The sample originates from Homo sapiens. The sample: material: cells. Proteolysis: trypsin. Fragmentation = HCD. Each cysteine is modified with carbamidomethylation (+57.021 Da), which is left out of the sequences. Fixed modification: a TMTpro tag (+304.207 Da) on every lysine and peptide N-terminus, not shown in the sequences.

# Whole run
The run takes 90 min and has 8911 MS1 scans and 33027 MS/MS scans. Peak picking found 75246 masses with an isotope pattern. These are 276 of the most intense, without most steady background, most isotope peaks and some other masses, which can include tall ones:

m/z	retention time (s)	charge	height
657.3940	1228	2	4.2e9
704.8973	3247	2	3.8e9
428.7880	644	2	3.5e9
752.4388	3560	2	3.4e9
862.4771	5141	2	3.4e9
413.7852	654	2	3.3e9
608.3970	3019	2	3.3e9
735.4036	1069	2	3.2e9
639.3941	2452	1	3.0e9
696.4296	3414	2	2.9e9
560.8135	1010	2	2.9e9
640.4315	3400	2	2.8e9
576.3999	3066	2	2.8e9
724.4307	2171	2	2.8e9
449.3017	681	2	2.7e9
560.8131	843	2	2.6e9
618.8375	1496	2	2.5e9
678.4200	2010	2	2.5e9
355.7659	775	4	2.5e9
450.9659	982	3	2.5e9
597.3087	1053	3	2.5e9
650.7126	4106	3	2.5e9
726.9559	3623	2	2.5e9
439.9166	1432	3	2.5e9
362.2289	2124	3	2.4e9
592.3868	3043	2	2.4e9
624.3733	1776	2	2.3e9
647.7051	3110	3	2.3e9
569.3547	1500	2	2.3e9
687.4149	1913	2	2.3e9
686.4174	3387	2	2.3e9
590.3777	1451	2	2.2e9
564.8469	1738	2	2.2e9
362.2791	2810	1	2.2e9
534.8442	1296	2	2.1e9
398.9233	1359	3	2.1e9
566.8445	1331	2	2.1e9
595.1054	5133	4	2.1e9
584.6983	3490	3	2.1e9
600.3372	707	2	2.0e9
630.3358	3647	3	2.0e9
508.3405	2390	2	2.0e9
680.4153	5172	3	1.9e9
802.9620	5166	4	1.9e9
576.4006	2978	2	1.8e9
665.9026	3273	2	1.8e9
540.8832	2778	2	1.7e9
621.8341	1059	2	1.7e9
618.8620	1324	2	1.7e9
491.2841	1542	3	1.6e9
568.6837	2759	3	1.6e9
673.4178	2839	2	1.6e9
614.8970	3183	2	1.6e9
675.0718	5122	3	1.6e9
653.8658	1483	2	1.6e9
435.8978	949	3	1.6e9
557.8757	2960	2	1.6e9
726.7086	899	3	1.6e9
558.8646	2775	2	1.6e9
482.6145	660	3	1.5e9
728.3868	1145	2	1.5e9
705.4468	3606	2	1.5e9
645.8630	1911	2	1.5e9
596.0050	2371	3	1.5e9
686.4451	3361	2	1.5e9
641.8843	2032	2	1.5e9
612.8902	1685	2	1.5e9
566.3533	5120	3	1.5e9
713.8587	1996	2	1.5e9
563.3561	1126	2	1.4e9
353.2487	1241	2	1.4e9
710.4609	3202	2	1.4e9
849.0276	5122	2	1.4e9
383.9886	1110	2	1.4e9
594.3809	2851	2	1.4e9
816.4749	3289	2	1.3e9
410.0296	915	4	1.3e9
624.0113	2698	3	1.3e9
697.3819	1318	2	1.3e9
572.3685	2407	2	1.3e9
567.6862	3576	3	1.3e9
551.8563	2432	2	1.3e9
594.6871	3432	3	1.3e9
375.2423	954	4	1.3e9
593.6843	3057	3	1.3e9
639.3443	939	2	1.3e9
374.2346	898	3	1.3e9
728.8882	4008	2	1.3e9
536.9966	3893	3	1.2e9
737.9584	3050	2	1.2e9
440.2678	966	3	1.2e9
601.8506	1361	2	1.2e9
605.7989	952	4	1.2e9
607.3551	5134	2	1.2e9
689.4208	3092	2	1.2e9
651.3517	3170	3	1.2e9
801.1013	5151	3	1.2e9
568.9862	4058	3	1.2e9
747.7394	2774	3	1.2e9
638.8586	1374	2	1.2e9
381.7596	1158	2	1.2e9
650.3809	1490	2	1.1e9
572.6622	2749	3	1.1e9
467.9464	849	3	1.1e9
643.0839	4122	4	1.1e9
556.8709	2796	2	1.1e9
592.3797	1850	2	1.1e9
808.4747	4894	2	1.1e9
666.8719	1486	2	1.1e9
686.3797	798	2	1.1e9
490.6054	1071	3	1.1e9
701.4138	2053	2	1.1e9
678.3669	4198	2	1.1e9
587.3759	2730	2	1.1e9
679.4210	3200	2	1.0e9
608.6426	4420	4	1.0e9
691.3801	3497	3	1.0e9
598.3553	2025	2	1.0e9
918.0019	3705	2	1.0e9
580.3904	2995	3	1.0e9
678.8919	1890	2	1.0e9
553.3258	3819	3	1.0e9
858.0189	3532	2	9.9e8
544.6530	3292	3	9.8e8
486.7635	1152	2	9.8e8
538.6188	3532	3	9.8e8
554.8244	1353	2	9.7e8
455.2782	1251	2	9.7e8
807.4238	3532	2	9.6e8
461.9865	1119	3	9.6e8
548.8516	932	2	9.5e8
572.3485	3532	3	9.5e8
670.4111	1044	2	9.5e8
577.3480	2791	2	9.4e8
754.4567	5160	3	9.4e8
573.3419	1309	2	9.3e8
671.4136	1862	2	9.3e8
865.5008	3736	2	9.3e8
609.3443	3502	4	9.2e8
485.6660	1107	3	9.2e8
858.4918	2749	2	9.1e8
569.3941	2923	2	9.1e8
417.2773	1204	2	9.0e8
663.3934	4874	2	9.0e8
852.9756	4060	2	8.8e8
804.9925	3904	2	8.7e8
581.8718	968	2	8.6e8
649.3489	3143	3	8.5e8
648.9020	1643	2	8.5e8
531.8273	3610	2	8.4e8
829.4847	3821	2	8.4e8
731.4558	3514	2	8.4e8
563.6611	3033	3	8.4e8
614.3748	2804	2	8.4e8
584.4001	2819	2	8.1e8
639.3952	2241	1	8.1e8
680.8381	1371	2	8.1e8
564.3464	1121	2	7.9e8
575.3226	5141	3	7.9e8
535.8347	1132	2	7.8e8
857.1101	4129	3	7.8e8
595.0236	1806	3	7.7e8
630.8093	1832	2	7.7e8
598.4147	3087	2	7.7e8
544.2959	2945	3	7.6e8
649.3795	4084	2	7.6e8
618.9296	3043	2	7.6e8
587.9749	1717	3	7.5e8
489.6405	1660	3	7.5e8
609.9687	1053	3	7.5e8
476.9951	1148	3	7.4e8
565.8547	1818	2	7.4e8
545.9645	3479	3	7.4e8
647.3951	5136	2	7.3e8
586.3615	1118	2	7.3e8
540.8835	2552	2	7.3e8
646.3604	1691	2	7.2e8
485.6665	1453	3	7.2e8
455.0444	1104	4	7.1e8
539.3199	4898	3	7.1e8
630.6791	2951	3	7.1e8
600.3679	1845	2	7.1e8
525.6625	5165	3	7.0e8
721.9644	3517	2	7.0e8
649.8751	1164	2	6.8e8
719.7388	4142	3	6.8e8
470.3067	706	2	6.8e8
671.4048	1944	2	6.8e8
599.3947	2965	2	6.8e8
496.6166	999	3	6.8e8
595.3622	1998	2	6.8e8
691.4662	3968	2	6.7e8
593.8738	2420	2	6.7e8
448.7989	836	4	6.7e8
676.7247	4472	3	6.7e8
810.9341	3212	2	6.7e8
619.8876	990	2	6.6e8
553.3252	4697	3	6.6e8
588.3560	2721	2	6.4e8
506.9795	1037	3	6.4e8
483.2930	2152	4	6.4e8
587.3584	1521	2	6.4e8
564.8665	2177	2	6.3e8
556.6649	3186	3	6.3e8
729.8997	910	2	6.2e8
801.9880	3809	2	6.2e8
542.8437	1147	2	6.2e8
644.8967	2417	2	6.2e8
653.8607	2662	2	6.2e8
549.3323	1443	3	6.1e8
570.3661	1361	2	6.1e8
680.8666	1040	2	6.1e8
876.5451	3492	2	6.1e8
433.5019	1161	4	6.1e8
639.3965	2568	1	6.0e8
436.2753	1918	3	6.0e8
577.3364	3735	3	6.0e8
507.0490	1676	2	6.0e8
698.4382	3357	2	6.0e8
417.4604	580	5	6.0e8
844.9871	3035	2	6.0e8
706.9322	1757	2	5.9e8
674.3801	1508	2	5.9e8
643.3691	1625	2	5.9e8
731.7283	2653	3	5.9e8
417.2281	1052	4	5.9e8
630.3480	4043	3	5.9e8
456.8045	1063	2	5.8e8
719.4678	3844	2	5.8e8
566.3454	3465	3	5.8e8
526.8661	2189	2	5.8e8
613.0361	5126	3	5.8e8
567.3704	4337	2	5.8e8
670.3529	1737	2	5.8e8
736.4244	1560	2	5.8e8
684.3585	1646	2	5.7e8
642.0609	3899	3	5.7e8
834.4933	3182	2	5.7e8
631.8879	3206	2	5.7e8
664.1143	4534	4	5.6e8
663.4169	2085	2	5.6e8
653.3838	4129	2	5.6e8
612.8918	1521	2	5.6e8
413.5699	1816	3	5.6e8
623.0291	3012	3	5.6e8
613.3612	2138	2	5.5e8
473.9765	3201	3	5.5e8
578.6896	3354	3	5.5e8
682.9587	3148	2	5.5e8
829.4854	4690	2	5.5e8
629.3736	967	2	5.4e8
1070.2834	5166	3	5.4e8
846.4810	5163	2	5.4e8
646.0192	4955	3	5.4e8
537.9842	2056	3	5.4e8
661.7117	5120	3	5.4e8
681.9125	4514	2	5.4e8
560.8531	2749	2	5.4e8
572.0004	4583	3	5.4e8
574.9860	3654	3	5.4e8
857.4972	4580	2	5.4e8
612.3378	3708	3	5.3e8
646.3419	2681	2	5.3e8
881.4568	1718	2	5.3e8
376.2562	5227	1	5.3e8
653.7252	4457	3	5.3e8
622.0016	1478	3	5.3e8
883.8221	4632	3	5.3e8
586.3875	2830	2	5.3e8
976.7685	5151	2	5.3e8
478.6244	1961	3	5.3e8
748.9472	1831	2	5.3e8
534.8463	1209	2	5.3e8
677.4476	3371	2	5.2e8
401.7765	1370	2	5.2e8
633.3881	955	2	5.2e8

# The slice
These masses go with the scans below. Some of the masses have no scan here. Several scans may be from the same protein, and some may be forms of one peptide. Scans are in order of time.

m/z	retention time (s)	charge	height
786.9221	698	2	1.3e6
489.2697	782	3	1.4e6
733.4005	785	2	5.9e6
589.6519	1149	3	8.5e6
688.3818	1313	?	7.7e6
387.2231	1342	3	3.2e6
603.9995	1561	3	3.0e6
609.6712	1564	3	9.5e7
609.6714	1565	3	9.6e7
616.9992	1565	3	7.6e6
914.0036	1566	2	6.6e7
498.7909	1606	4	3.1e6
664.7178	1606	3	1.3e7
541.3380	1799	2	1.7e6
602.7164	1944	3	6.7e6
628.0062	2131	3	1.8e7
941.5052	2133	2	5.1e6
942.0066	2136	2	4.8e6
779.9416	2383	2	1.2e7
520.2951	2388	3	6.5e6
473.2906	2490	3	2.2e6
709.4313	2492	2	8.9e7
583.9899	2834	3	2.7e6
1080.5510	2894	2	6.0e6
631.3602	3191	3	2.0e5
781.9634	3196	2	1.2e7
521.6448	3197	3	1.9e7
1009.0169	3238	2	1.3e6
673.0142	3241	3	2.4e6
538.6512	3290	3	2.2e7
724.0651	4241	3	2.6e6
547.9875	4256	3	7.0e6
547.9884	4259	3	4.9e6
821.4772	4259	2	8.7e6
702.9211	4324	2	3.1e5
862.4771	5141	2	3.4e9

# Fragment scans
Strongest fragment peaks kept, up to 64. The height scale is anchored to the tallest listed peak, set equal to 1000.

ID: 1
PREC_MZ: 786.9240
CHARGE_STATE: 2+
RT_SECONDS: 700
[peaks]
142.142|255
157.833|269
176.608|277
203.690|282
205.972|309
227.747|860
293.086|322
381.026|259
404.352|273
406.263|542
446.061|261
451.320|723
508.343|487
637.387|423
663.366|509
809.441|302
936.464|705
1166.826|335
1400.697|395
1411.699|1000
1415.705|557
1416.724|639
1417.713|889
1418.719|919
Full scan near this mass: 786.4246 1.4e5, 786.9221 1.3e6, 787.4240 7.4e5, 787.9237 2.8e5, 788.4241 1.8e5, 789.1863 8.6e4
Fragment annotation: none made
Call: not identified

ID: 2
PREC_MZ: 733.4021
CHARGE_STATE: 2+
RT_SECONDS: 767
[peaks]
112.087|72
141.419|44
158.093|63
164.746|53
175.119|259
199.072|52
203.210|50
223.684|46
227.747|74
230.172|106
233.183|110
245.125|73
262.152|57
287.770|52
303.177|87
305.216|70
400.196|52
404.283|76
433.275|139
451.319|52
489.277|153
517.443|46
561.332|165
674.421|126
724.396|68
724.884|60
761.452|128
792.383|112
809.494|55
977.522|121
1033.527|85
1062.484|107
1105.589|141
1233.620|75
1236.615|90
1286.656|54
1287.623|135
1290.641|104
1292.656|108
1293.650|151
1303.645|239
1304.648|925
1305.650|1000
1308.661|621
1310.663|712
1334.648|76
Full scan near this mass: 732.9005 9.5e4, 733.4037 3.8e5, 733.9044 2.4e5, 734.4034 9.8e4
Fragment annotation:
112.087	immonium R-NH3
158.093	y1-NH3
175.119	y1
245.125	y2-NH3
262.152	y2
305.216	cleaved tag
433.275	b1
489.277	y4
561.332	b2
674.421	b3
724.396	p-H2O 2+
724.884	p-NH3 2+
761.452	b4
792.383	y7
977.522	b6
1033.527	y9
1105.589	b7
Call: QQLSSEQVSR (prob. 0.99)

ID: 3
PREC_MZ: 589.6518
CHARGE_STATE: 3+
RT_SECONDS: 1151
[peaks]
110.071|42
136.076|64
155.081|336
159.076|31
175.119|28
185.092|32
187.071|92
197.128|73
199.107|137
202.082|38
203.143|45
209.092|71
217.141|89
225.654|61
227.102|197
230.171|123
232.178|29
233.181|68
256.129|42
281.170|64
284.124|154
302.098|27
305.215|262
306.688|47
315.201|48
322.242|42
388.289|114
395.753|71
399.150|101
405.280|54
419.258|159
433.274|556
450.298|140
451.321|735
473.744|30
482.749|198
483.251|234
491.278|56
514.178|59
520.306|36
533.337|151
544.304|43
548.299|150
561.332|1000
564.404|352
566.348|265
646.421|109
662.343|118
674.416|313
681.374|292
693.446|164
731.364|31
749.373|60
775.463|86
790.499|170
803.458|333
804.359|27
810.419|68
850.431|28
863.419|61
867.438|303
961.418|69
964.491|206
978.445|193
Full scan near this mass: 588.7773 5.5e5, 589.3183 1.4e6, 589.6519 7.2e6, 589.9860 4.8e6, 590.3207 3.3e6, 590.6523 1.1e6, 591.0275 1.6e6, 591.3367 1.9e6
Fragment annotation:
155.081	int PG
159.076	int GE-CO
187.071	int GE
199.107	int EP-CO
209.092	int EP-H2O
227.102	int EP
284.124	int EPG
302.098	int GED
305.215	cleaved tag
399.150	int PGED
405.280	a1
433.274	b1
451.321	y1
473.744	y6-H2O 2+
482.749	y6 2+
483.251	y6 2+ isotope
514.178	int PGEDD
533.337	a2
544.304	b2-NH3
561.332	b2
566.348	y2
646.421	a3
674.416	b3
681.374	y3
775.463	a4
803.458	b4
810.419	y4
867.438	y5
964.491	y6
Call: QQIEPGEDDK (prob. 0.99)

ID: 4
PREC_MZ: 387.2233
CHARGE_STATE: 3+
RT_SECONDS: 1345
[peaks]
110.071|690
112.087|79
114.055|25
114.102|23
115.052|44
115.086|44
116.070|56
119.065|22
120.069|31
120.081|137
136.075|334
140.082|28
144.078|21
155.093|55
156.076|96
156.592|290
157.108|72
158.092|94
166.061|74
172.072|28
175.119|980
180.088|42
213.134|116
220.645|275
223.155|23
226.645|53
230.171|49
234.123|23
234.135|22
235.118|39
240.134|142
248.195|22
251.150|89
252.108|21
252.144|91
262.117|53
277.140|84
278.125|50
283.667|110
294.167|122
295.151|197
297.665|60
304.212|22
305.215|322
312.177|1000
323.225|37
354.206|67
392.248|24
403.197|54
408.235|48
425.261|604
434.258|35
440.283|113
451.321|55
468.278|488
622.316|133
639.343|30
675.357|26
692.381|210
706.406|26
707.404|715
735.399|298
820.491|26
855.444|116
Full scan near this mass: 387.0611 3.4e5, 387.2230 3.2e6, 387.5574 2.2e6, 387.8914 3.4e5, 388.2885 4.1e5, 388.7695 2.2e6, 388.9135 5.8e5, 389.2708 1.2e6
Fragment annotation:
110.071	immonium H
112.087	immonium R-NH3
136.075	immonium Y
156.592	y2 2+
157.108	y1-H2O
158.092	y1-NH3
175.119	y1
213.134	y3 2+
223.155	int IH-CO
251.150	int IH
294.167	y2-H2O
295.151	y2-NH3
305.215	cleaved tag
312.177	y2
408.235	y3-NH3
425.261	y3
440.283	a1
468.278	b1
622.316	b3
675.357	y6-NH3
692.381	y6
707.404	a4
735.399	b4
Call: YN(-17.03)GLIHR (prob. 0.70)

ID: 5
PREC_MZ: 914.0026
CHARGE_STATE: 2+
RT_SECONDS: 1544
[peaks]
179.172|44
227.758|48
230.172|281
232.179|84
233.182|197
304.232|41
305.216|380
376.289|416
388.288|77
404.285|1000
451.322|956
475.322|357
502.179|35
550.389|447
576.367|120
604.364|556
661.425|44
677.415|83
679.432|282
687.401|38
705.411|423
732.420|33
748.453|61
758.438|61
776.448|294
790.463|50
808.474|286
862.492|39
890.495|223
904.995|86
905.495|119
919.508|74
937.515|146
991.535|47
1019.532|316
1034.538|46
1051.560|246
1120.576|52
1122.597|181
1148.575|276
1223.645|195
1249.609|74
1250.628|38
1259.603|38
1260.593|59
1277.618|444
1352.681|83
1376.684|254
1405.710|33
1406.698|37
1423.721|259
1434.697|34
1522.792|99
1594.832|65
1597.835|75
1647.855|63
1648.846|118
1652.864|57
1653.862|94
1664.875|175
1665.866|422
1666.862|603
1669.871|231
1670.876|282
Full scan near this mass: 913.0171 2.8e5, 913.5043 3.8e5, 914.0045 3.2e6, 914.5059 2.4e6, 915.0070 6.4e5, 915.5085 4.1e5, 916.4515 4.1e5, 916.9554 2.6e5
Fragment annotation:
305.216	cleaved tag
376.289	a1
404.285	b1
451.322	y1
475.322	b2
502.179	int NEEE
550.389	y2
576.367	a3
604.364	b3
661.425	y3-H2O
677.415	a4
679.432	y3
687.401	b4-H2O
705.411	b4
748.453	a5
758.438	b5-H2O
776.448	b5
790.463	y4-H2O
808.474	y4
862.492	a6
890.495	b6
904.995	p-H2O 2+
905.495	p-NH3 2+
919.508	y5-H2O
937.515	y5
991.535	a7
1019.532	b7
1034.538	y6-NH3
1051.560	y6
1120.576	a8
1122.597	y7
1148.575	b8
1223.645	y8
1259.603	b9-H2O
1260.593	b9-NH3
1277.618	b9
1352.681	y9
1376.684	b10
1405.710	y10-H2O
1406.698	y10-NH3
1423.721	y10
Call: VAETANEEEVK (prob. 0.99)

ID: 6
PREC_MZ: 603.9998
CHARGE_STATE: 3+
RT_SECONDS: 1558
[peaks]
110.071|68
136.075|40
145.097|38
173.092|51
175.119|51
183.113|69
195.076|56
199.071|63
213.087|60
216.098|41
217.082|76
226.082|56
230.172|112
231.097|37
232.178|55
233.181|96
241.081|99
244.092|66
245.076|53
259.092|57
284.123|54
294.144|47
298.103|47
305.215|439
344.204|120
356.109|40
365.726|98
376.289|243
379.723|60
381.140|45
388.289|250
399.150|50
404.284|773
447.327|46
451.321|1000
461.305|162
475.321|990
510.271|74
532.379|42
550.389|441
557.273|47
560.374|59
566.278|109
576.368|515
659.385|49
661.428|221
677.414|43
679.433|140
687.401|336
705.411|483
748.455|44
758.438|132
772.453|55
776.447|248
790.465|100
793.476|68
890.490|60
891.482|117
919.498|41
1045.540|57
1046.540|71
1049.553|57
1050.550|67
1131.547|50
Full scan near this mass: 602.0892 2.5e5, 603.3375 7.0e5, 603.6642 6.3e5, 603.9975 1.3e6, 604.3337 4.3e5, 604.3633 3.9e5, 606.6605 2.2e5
Fragment annotation:
145.097	int TA-CO
173.092	int TA
213.087	int ET-H2O
231.097	int ET
241.081	int EE-H2O
259.092	int EE
298.103	int AN(-17.03)E
305.215	cleaved tag
356.109	int N(-17.03)EE
376.289	a1
399.150	int ETAN(-17.03)
404.284	b1
447.327	a2
451.321	y1
475.321	b2
532.379	y2-H2O
550.389	y2
576.368	a3
661.428	y3-H2O
677.414	a4
679.433	y3
687.401	b4-H2O
705.411	b4
748.455	a5
758.438	b5-H2O
776.447	b5
790.465	y4-H2O
919.498	y5-H2O
1131.547	b8
Call: VAETAN(-17.03)EEEVK (prob. 0.35)

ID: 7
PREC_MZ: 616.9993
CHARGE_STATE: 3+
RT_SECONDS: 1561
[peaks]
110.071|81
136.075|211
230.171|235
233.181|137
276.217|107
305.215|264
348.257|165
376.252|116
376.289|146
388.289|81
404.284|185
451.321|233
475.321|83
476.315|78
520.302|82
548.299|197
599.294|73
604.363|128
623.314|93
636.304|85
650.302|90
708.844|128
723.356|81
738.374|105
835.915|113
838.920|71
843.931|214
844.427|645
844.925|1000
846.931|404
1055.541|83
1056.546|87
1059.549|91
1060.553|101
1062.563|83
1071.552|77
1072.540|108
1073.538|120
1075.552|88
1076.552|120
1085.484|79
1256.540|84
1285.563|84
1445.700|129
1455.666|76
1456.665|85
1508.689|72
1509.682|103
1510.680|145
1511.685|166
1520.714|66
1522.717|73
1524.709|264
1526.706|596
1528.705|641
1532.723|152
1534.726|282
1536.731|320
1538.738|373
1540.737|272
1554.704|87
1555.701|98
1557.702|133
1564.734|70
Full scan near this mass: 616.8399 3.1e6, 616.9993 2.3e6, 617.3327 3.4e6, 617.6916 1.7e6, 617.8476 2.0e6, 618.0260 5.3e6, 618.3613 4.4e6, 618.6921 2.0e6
Fragment annotation:
305.215	cleaved tag
376.289	a1
404.284	b1
451.321	y1
475.321	b2
604.363	b3
623.314	y8 2+
723.356	y10 2+
1055.541	y6-H2O
1056.546	y6-H2O isotope
1073.538	y6
1445.700	y10
Call: VAETANEEEVK + a sodium ion in place of a proton (+21.982 Da) (site open) (prob. 0.25)

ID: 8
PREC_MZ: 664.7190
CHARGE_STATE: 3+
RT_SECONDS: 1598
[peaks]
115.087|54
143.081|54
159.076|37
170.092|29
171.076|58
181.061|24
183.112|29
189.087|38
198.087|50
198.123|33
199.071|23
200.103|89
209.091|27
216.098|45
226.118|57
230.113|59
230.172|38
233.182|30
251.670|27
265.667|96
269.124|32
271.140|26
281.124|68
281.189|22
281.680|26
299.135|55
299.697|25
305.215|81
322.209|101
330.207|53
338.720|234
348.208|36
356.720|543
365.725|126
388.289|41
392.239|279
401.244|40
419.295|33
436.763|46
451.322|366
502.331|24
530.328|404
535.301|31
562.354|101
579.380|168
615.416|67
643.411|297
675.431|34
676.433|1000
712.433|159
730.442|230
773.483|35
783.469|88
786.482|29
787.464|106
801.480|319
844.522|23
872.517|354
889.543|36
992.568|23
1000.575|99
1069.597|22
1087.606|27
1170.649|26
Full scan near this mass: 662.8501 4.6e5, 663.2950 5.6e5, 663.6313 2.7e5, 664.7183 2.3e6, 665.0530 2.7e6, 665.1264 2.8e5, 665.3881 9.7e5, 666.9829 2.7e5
Fragment annotation:
115.087	int AA-CO
143.081	int AA
159.076	int SA
171.076	int ST-H2O
189.087	int ST
198.087	int QS-H2O
198.123	int QP-CO
200.103	int AQ
216.098	int QS
226.118	int QP
230.113	int TQ
271.140	int AAQ
281.680	y2-NH3 2+
305.215	cleaved tag
330.207	y3-NH3 2+
338.720	y3 2+
451.322	y1
502.331	a2
530.328	b2
562.354	y2-NH3
579.380	y2
615.416	a3
643.411	b3
676.433	y3
712.433	b4-H2O
730.442	b4
773.483	a5
783.469	b5-H2O
786.482	y4-H2O
787.464	y4-NH3
801.480	b5
844.522	a6
872.517	b6
992.568	y6
1000.575	b7
1069.597	b8-H2O
1087.606	b8
1170.649	b9-H2O
Call: PQISAAQSTQPQK (prob. 0.99)

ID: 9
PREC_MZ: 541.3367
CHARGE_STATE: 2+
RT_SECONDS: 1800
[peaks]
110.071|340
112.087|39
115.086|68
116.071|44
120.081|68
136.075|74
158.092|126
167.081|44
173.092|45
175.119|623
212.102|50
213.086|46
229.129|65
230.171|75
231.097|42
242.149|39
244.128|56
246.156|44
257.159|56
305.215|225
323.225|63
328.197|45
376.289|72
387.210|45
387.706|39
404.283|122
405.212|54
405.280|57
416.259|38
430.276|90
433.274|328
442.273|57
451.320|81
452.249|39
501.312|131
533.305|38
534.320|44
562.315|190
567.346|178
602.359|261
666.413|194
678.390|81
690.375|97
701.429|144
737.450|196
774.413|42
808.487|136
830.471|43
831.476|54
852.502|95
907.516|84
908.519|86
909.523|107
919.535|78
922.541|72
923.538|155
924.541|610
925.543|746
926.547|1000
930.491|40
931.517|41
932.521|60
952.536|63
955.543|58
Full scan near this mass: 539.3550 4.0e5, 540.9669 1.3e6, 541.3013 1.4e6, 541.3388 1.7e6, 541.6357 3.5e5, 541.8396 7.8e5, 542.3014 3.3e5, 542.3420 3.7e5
Fragment annotation:
112.087	immonium R-NH3
136.075	immonium Y
158.092	y1-NH3
175.119	y1
242.149	int VAA
257.159	y2-NH3
305.215	cleaved tag
328.197	y3-NH3
376.289	a1
404.283	b1
405.212	int YVAA
416.259	y4
567.346	b2
666.413	b3
678.390	y6
737.450	b4
808.487	b5
Call: VYVAAVR (prob. 0.99)

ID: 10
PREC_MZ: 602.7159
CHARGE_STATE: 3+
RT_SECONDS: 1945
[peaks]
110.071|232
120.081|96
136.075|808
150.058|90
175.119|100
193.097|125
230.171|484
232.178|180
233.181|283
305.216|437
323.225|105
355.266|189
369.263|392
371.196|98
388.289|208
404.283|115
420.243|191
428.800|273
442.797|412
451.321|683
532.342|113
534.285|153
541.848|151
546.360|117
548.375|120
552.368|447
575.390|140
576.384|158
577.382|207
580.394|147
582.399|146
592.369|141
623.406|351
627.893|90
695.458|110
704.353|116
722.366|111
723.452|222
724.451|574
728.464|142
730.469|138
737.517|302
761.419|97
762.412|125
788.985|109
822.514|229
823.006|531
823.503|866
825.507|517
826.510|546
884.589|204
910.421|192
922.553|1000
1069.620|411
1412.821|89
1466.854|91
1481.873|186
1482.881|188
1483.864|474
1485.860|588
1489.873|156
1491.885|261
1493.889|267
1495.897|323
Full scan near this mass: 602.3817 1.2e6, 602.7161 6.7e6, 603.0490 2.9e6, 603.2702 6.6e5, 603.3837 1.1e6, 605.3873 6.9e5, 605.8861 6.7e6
Fragment annotation:
120.081	immonium F
305.216	cleaved tag
369.263	b1 2+
371.196	int PTTA
442.797	b2 2+
451.321	y1
541.848	b4 2+
552.368	y2
592.369	b5 2+
623.406	y3
627.893	b6 2+
724.451	y4
737.517	b1
825.507	y5
826.510	y5 isotope
884.589	b2
922.553	y6
1069.620	y7
Call: KFPTTATK (prob. 0.99)

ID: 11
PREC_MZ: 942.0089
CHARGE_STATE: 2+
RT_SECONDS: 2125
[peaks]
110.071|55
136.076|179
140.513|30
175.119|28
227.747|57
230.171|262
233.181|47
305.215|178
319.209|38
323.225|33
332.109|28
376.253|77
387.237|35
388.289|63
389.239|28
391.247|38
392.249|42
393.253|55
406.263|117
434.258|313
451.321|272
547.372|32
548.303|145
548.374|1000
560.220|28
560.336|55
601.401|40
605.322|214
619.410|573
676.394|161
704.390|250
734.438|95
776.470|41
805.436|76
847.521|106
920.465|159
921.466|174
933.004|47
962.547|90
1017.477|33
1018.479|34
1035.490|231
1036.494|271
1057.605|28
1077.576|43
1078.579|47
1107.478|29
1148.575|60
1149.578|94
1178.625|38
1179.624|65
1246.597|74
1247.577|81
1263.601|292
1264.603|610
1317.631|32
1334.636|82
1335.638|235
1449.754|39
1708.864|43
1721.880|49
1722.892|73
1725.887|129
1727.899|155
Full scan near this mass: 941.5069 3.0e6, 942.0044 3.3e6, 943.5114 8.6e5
Fragment annotation:
305.215	cleaved tag
332.109	int TDD
406.263	a1
434.258	b1
451.321	y1
548.303	b2
548.374	y2
601.401	y3-H2O
605.322	b3
619.410	y3
676.394	a4
704.390	b4
734.438	y4
805.436	b5
847.521	y5
920.465	b6
921.466	b6 isotope
962.547	y6
1017.477	b7-H2O
1018.479	b7-H2O isotope
1035.490	b7
1036.494	b7 isotope
1077.576	y7
1078.579	y7 isotope
1148.575	b8
1149.578	b8 isotope
1178.625	y8
1179.624	y8 isotope
1263.601	b9
1264.603	b9 isotope
1334.636	b10
1335.638	b10 isotope
Call: ENGVTDDLDAPK picked at isotope +1 (prob. 0.99)

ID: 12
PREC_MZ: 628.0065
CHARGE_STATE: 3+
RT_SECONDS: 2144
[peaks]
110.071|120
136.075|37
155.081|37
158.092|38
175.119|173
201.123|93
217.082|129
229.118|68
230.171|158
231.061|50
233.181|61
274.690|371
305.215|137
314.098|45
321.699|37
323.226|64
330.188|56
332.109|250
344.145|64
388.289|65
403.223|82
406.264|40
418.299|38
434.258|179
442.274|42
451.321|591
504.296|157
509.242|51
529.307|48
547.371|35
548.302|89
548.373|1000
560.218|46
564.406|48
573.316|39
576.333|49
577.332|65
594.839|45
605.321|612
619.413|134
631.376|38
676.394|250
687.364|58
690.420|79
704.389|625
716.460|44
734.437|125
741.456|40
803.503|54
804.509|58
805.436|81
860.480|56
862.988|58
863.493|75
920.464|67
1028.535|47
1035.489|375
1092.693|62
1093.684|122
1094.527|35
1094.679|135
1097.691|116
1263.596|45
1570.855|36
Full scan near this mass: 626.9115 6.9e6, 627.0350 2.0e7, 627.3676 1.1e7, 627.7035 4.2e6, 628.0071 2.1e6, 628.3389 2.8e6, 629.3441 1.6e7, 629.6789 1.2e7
Fragment annotation:
201.123	int VT
217.082	int TD
229.118	int DL
231.061	int DD
274.690	y2 2+
305.215	cleaved tag
314.098	int TDD-H2O
332.109	int TDD
344.145	int DDL
406.264	a1
434.258	b1
451.321	y1
548.302	b2
548.373	y2
577.332	a3
605.321	b3
619.413	y3
676.394	a4
687.364	b4-NH3
704.389	b4
734.437	y4
805.436	b5
920.464	b6
1035.489	b7
1263.596	b9
Call: ENGVTDDLDAPK (prob. 0.99)

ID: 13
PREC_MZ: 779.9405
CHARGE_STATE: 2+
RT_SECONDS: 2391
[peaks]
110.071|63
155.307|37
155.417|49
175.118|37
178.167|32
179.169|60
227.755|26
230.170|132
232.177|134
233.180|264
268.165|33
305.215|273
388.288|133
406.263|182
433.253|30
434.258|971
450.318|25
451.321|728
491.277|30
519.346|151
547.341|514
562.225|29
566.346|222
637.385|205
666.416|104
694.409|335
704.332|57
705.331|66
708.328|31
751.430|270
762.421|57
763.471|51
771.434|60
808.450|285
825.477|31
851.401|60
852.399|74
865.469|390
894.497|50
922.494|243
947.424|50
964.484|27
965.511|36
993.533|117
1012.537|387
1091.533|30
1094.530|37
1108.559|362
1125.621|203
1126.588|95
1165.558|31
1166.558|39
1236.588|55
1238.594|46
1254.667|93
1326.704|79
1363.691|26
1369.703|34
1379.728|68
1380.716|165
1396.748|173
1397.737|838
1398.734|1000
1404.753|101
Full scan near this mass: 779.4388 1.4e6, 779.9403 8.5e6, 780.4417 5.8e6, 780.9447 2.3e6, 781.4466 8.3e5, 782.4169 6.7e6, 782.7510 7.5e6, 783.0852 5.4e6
Fragment annotation:
305.215	cleaved tag
406.263	a1
434.258	b1
451.321	y1
519.346	a2
547.341	b2
566.346	y2
637.385	y3
666.416	a3
694.409	b3
751.430	b4
808.450	b5
865.469	y6
894.497	a6
922.494	b6
993.533	b7
1012.537	y7
1091.533	b8-NH3
1108.559	b8
1125.621	y8
Call: EIFGGNADK (prob. 0.99)

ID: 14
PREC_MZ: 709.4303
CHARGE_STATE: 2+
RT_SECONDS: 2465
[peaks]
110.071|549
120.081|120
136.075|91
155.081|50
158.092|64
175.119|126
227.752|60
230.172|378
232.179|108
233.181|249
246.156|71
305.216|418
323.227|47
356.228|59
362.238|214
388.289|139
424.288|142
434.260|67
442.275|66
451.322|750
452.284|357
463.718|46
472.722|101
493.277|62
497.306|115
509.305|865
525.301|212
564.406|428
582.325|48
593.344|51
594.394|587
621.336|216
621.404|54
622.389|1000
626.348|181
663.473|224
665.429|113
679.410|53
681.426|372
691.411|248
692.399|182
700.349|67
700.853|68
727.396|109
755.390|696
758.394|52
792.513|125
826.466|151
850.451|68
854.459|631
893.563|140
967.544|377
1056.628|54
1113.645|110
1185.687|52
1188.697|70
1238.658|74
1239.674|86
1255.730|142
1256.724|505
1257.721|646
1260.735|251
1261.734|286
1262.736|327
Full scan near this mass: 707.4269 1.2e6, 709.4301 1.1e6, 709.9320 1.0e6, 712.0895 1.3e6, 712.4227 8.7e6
Fragment annotation:
136.075	immonium Y
305.216	cleaved tag
362.238	b1
451.322	y1
497.306	a2
525.301	b2
564.406	y2
626.348	b3
663.473	y3
727.396	a4
755.390	b4
792.513	y4
826.466	a5
854.459	b5
893.563	y5
967.544	b6
1056.628	y6
Call: GYTEVLK (prob. 0.99)

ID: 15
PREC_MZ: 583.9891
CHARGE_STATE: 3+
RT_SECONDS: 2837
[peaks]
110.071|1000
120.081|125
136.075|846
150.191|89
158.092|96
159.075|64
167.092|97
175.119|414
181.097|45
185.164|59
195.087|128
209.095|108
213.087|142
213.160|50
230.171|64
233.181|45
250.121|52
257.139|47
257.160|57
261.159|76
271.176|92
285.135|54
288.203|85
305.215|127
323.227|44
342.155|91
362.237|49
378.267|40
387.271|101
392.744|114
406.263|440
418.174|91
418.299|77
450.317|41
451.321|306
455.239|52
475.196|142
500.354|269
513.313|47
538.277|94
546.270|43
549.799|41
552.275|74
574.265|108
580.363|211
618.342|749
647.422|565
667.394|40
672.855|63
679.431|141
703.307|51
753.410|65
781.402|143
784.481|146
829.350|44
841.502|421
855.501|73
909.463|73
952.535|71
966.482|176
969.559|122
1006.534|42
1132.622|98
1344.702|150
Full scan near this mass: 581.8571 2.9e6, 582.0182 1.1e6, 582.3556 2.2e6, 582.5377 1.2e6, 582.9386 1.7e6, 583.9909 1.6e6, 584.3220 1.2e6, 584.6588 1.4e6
Fragment annotation:
110.071	immonium H
120.081	immonium F
136.075	immonium Y
158.092	y1-NH3
167.092	int GH-CO
175.119	y1
185.164	int IV-CO
195.087	int GH
213.087	int PD
213.160	int IV
257.139	int HF-CO
261.159	int FI
271.176	y2-NH3
285.135	int HF
288.203	y2
305.215	cleaved tag
342.155	int GHF
378.267	a1
387.271	y3
392.744	y6 2+
406.263	b1
455.239	int GHFI
500.354	y4
552.275	b7 2+
618.342	b3
647.422	y5
672.855	y11 2+
753.410	a4
781.402	b4
784.481	y6
841.502	y7
909.463	b5
952.535	y8-NH3
966.482	b6
969.559	y8
1132.622	y9
1344.702	y11
Call: TPDYQGHFIVLR (prob. 0.99)

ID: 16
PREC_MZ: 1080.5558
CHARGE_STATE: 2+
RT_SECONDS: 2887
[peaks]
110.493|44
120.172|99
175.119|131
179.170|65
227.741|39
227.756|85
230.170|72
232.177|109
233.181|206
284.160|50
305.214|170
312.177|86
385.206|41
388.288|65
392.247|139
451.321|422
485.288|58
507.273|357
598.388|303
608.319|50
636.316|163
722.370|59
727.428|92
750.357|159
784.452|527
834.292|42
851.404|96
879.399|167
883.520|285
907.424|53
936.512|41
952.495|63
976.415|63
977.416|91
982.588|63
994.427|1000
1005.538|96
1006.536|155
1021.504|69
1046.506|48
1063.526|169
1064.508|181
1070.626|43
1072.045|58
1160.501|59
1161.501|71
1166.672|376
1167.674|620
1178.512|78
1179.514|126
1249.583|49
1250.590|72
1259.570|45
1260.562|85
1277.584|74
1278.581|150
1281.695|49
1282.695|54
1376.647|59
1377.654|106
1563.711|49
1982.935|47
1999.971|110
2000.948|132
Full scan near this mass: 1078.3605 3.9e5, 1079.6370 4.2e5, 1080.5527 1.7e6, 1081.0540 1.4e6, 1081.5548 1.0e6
Fragment annotation:
284.160	int PSV
305.214	cleaved tag
385.206	int VVGE
392.247	b1
451.321	y1
507.273	b2
598.388	y2
608.319	a3
636.316	b3
727.428	y3
750.357	b4
784.452	y4
851.404	a5
879.399	b5
883.520	y5
976.415	b6-H2O
982.588	y6
994.427	b6
1072.045	p-NH3 2+
1160.501	b8-H2O
1161.501	b8-H2O isotope
1166.672	y8
1178.512	b8
1249.583	a9
1250.590	a9 isotope
1259.570	b9-H2O
1260.562	b9-NH3
1277.584	b9
1281.695	y9
1282.695	y9 isotope
1376.647	b10
Call: SDENEDPSVVGEFK (prob. 0.99)

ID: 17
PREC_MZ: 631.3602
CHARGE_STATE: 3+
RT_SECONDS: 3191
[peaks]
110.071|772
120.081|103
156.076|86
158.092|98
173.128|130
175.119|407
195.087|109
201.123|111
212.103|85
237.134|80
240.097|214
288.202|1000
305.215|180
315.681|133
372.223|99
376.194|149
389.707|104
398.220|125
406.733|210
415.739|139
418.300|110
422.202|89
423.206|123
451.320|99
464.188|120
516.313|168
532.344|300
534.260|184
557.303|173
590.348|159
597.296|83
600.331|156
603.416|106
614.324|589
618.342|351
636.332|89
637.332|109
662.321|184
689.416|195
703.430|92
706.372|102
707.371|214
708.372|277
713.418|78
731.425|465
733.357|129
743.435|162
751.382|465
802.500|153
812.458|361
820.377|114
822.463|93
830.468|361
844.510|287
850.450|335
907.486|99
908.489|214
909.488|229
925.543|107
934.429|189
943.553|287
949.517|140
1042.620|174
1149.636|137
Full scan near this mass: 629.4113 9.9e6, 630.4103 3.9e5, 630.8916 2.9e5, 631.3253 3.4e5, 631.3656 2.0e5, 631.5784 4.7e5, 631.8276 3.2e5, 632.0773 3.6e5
Fragment annotation:
110.071	immonium H
158.092	y1-NH3
173.128	int LS-CO
175.119	y1
195.087	int HG
201.123	int LS
212.103	int GPG
237.134	int VH
288.202	y2
305.215	cleaved tag
376.194	y7 2+
516.313	b2
557.303	y5
597.296	y6-NH3
614.324	y6
743.435	b4
751.382	y7
812.458	b5-H2O
830.468	b5
850.450	y8
925.543	b6-H2O
943.553	b6
949.517	y9
1042.620	b7
1149.636	y11
Call: PNNLSLVVHGPGDLR (prob. 0.99)

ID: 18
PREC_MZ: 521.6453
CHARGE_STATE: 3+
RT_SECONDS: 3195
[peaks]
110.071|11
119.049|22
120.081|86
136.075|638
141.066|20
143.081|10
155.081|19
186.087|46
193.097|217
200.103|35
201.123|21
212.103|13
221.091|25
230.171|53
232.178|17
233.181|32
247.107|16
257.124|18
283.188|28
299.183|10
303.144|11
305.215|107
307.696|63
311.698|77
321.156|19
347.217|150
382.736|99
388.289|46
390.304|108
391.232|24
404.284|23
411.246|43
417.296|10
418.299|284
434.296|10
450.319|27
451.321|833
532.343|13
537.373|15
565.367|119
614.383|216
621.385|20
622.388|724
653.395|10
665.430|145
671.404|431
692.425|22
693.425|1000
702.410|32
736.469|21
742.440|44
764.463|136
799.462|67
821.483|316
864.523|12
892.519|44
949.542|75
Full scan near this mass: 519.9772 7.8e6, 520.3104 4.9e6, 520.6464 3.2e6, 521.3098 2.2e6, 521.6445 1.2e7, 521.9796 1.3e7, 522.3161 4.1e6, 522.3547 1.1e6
Fragment annotation:
120.081	immonium F
136.075	immonium Y
143.081	int AA
186.087	int GAG
193.097	int GY-CO
200.103	int GAA
221.091	int GY
257.124	int GAAG
299.183	y2-NH3 2+
305.215	cleaved tag
307.696	y2 2+
390.304	a1
418.299	b1
434.296	y1-NH3
451.321	y1
537.373	a2
565.367	b2
614.383	y2
622.388	b3
653.395	y3-H2O
665.430	a4
671.404	y3
693.425	b4
736.469	a5
742.440	y4
764.463	b5
799.462	y5
821.483	b6
864.523	a7
892.519	b7
949.542	b8
Call: IFGAAGAGYK (prob. 0.99)

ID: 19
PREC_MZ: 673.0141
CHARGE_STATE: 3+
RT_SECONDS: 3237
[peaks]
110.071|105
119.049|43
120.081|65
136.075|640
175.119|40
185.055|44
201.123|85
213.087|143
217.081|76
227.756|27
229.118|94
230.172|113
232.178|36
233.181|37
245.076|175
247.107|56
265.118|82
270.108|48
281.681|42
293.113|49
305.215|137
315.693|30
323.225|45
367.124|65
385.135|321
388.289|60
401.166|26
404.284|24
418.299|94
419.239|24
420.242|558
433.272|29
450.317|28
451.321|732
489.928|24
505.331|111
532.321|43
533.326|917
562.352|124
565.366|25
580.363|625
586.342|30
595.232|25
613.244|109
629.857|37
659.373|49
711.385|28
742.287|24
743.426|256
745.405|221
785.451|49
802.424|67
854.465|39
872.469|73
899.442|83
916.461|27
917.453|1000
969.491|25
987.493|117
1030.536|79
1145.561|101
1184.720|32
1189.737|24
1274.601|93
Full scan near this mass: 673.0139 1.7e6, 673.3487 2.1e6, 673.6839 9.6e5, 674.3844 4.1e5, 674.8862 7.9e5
Fragment annotation:
136.075	immonium Y
201.123	int DI-CO
213.087	int PN(+0.98)
217.081	int DE-CO
229.118	int DI
245.076	int DE
265.118	int EY-CO
270.108	int PN(+0.98)G
281.681	y2-H2O 2+
293.113	int EY
305.215	cleaved tag
385.135	int PN(+0.98)GD
401.166	int N(+0.98)GDI
420.242	b1
451.321	y1
505.331	a2
533.326	b2
562.352	y2-H2O
580.363	y2
613.244	int PN(+0.98)GDID
743.426	y3
745.405	b4
802.424	b5
854.465	y4-H2O
872.469	y4
899.442	b6-H2O
917.453	b6
969.491	y5-H2O
987.493	y5
1030.536	b7
1145.561	b8
1274.601	b9
Call: DLPN(+0.98)GDIDEYEK (prob. 0.99)

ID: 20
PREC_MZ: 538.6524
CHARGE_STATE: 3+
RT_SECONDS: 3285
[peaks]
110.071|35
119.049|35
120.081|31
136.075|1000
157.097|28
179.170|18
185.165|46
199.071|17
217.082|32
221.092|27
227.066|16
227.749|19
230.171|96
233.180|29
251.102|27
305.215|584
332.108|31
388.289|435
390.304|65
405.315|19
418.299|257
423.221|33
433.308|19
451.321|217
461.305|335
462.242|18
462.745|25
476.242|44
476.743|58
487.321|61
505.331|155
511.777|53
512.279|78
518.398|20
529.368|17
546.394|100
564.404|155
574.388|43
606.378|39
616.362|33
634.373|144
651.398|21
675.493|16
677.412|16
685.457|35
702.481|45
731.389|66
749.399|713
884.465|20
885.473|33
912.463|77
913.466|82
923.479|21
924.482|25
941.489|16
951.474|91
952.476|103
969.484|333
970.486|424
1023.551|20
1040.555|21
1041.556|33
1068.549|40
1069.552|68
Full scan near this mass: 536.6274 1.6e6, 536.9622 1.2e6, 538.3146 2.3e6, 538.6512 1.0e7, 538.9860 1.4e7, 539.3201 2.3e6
Fragment annotation: none made
Call: no peptide assigned

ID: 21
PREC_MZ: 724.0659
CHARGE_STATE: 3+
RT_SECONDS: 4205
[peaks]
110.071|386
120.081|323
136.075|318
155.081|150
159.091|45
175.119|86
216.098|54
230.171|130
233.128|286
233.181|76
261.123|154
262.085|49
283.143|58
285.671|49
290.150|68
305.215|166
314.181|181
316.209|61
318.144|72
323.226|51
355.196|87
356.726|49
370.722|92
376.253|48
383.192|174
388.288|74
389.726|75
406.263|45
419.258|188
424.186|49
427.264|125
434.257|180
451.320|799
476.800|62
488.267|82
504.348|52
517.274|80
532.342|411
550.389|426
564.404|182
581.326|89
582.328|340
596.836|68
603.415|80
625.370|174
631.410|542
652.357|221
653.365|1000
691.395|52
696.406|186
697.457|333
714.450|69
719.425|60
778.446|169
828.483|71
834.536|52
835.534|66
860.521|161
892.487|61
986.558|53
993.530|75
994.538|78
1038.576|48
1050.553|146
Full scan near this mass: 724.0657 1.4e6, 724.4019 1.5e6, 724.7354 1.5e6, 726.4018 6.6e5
Fragment annotation:
120.081	immonium F
136.075	immonium Y
305.215	cleaved tag
318.144	int GPY
419.258	b1
424.186	int PYY
451.320	y1
504.348	a2
532.342	b2
550.389	y2
603.415	a3
631.410	b3
697.457	y3
714.450	b4-CH4SO
778.446	b4
860.521	y4
892.487	b5
986.558	b7-CH4SO
993.530	b6
994.538	b6 isotope
1050.553	b7
Call: NLVM(+15.99)NTGPYYFVK (prob. 0.99)

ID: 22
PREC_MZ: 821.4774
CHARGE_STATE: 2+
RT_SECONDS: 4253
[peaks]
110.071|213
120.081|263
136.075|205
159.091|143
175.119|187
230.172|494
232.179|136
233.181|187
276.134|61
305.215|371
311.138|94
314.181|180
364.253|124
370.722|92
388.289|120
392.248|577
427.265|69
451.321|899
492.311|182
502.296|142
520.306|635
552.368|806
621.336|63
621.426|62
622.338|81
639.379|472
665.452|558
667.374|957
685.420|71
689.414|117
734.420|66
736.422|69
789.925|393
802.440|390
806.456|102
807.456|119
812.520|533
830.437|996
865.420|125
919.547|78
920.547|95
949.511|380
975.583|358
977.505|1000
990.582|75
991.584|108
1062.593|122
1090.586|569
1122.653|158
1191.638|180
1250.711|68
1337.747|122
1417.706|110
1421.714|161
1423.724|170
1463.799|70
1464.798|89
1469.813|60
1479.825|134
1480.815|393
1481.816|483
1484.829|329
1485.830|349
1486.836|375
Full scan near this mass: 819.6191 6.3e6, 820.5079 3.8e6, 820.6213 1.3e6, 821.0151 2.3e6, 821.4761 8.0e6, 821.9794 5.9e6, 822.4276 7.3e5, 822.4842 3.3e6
Fragment annotation:
120.081	immonium F
136.075	immonium Y
276.134	int QF
305.215	cleaved tag
311.138	int FY
364.253	a1
392.248	b1
451.321	y1
492.311	a2
502.296	b2-H2O
520.306	b2
552.368	y2
639.379	a3
665.452	y3
667.374	b3
802.440	a4
812.520	y4
830.437	b4
949.511	a5
975.583	y5
977.505	b5
1062.593	a6
1090.586	b6
1122.653	y6
1191.638	b7
1250.711	y7
Call: SQFYFLTK (prob. 0.99)

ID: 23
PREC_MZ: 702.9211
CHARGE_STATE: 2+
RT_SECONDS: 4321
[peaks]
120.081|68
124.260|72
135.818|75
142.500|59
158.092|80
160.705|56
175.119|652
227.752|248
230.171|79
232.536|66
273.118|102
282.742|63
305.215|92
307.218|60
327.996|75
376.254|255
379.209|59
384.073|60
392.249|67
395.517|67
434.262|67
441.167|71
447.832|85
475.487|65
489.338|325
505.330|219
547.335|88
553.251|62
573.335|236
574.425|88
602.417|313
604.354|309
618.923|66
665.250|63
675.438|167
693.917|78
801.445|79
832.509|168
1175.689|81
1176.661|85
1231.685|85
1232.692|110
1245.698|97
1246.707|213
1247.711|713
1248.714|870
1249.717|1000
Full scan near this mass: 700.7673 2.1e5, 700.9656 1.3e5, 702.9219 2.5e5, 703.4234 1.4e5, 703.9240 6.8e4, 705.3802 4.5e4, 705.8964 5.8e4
Fragment annotation: none made
Call: not identified

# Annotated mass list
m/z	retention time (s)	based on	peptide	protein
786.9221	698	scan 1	unlabelled	-
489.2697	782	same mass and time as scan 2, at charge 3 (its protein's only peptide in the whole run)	QQLSSEQVSR	RBM28 (rests on one peptide)
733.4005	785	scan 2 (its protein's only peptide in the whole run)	QQLSSEQVSR	RBM28 (rests on one peptide)
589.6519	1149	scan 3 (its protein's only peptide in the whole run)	QQIEPGEDDK	EEF1AKMT1 (rests on one peptide)
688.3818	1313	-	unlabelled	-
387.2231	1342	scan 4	YN(-17.03)GLIHR (uncertain)	RPL28, if the peptide is right
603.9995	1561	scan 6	VAETAN(-17.03)EEEVK (only a guess)	ABCE1, if the peptide is right
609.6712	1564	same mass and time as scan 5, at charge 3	VAETANEEEVK	ABCE1
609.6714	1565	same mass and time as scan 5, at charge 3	VAETANEEEVK	ABCE1
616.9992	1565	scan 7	VAETANEEEVK with a sodium ion in place of a proton (+21.982 Da) (unlocalised) (only a guess)	ABCE1, if the peptide is right
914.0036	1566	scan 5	VAETANEEEVK	ABCE1
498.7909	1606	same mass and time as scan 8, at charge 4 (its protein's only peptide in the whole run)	PQISAAQSTQPQK	UBAP2 (rests on one peptide)
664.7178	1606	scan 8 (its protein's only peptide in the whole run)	PQISAAQSTQPQK	UBAP2 (rests on one peptide)
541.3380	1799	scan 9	VYVAAVR	WDR75 (or a close relative)
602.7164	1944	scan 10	KFPTTATK	PPP1R12A
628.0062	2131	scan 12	ENGVTDDLDAPK	DDX50
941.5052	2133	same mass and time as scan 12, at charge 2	ENGVTDDLDAPK	DDX50
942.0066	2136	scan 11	ENGVTDDLDAPK picked at isotope +1	DDX50
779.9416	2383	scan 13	EIFGGNADK	MYOF
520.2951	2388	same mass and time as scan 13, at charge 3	EIFGGNADK	MYOF
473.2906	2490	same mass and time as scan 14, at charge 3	GYTEVLK	PPP1R12A
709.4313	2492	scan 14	GYTEVLK	PPP1R12A
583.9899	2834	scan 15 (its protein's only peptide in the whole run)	TPDYQGHFIVLR	GUCD1 (rests on one peptide)
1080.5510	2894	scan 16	SDENEDPSVVGEFK	MYOF
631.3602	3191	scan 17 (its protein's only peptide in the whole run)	PNNLSLVVHGPGDLR	SORD (rests on one peptide)
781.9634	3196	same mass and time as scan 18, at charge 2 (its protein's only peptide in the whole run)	IFGAAGAGYK	INPP1 (rests on one peptide)
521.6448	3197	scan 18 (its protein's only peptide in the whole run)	IFGAAGAGYK	INPP1 (rests on one peptide)
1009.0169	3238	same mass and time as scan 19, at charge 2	DLPN(+0.98)GDIDEYEK	DDX50
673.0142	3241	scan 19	DLPN(+0.98)GDIDEYEK	DDX50
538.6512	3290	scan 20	unlabelled	-
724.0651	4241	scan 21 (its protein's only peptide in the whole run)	NLVM(+15.99)NTGPYYFVK	RPP40 (rests on one peptide)
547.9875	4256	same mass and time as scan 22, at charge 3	SQFYFLTK	WDR75
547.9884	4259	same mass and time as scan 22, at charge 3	SQFYFLTK	WDR75
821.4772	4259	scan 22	SQFYFLTK	WDR75
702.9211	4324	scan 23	unlabelled	-
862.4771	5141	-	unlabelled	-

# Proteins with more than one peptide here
- Scans 9 and 22: 2 peptides of WD repeat-containing protein 75 (WDR75, Q8IWA0). These scans cover residues 168-174 and 654-661 of its 830 residues. 1 of the peptides could also come from a close relative.
- Scans 10 and 14: 2 peptides of Protein phosphatase 1 regulatory subunit 12A (PPP1R12A, O14974). These scans cover residues 210-216 and 413-420 of its 1030 residues.
- Scans 11, 12 and 19: 2 peptides of ATP-dependent RNA helicase DDX50 (DDX50, Q9BQ39). These scans cover residues 49-60 and 95-106 of its 737 residues.
- Scans 13 and 16: 2 peptides of Myoferlin (MYOF, Q9NZM1). These scans cover residues 383-391 and 1508-1521 of its 2061 residues.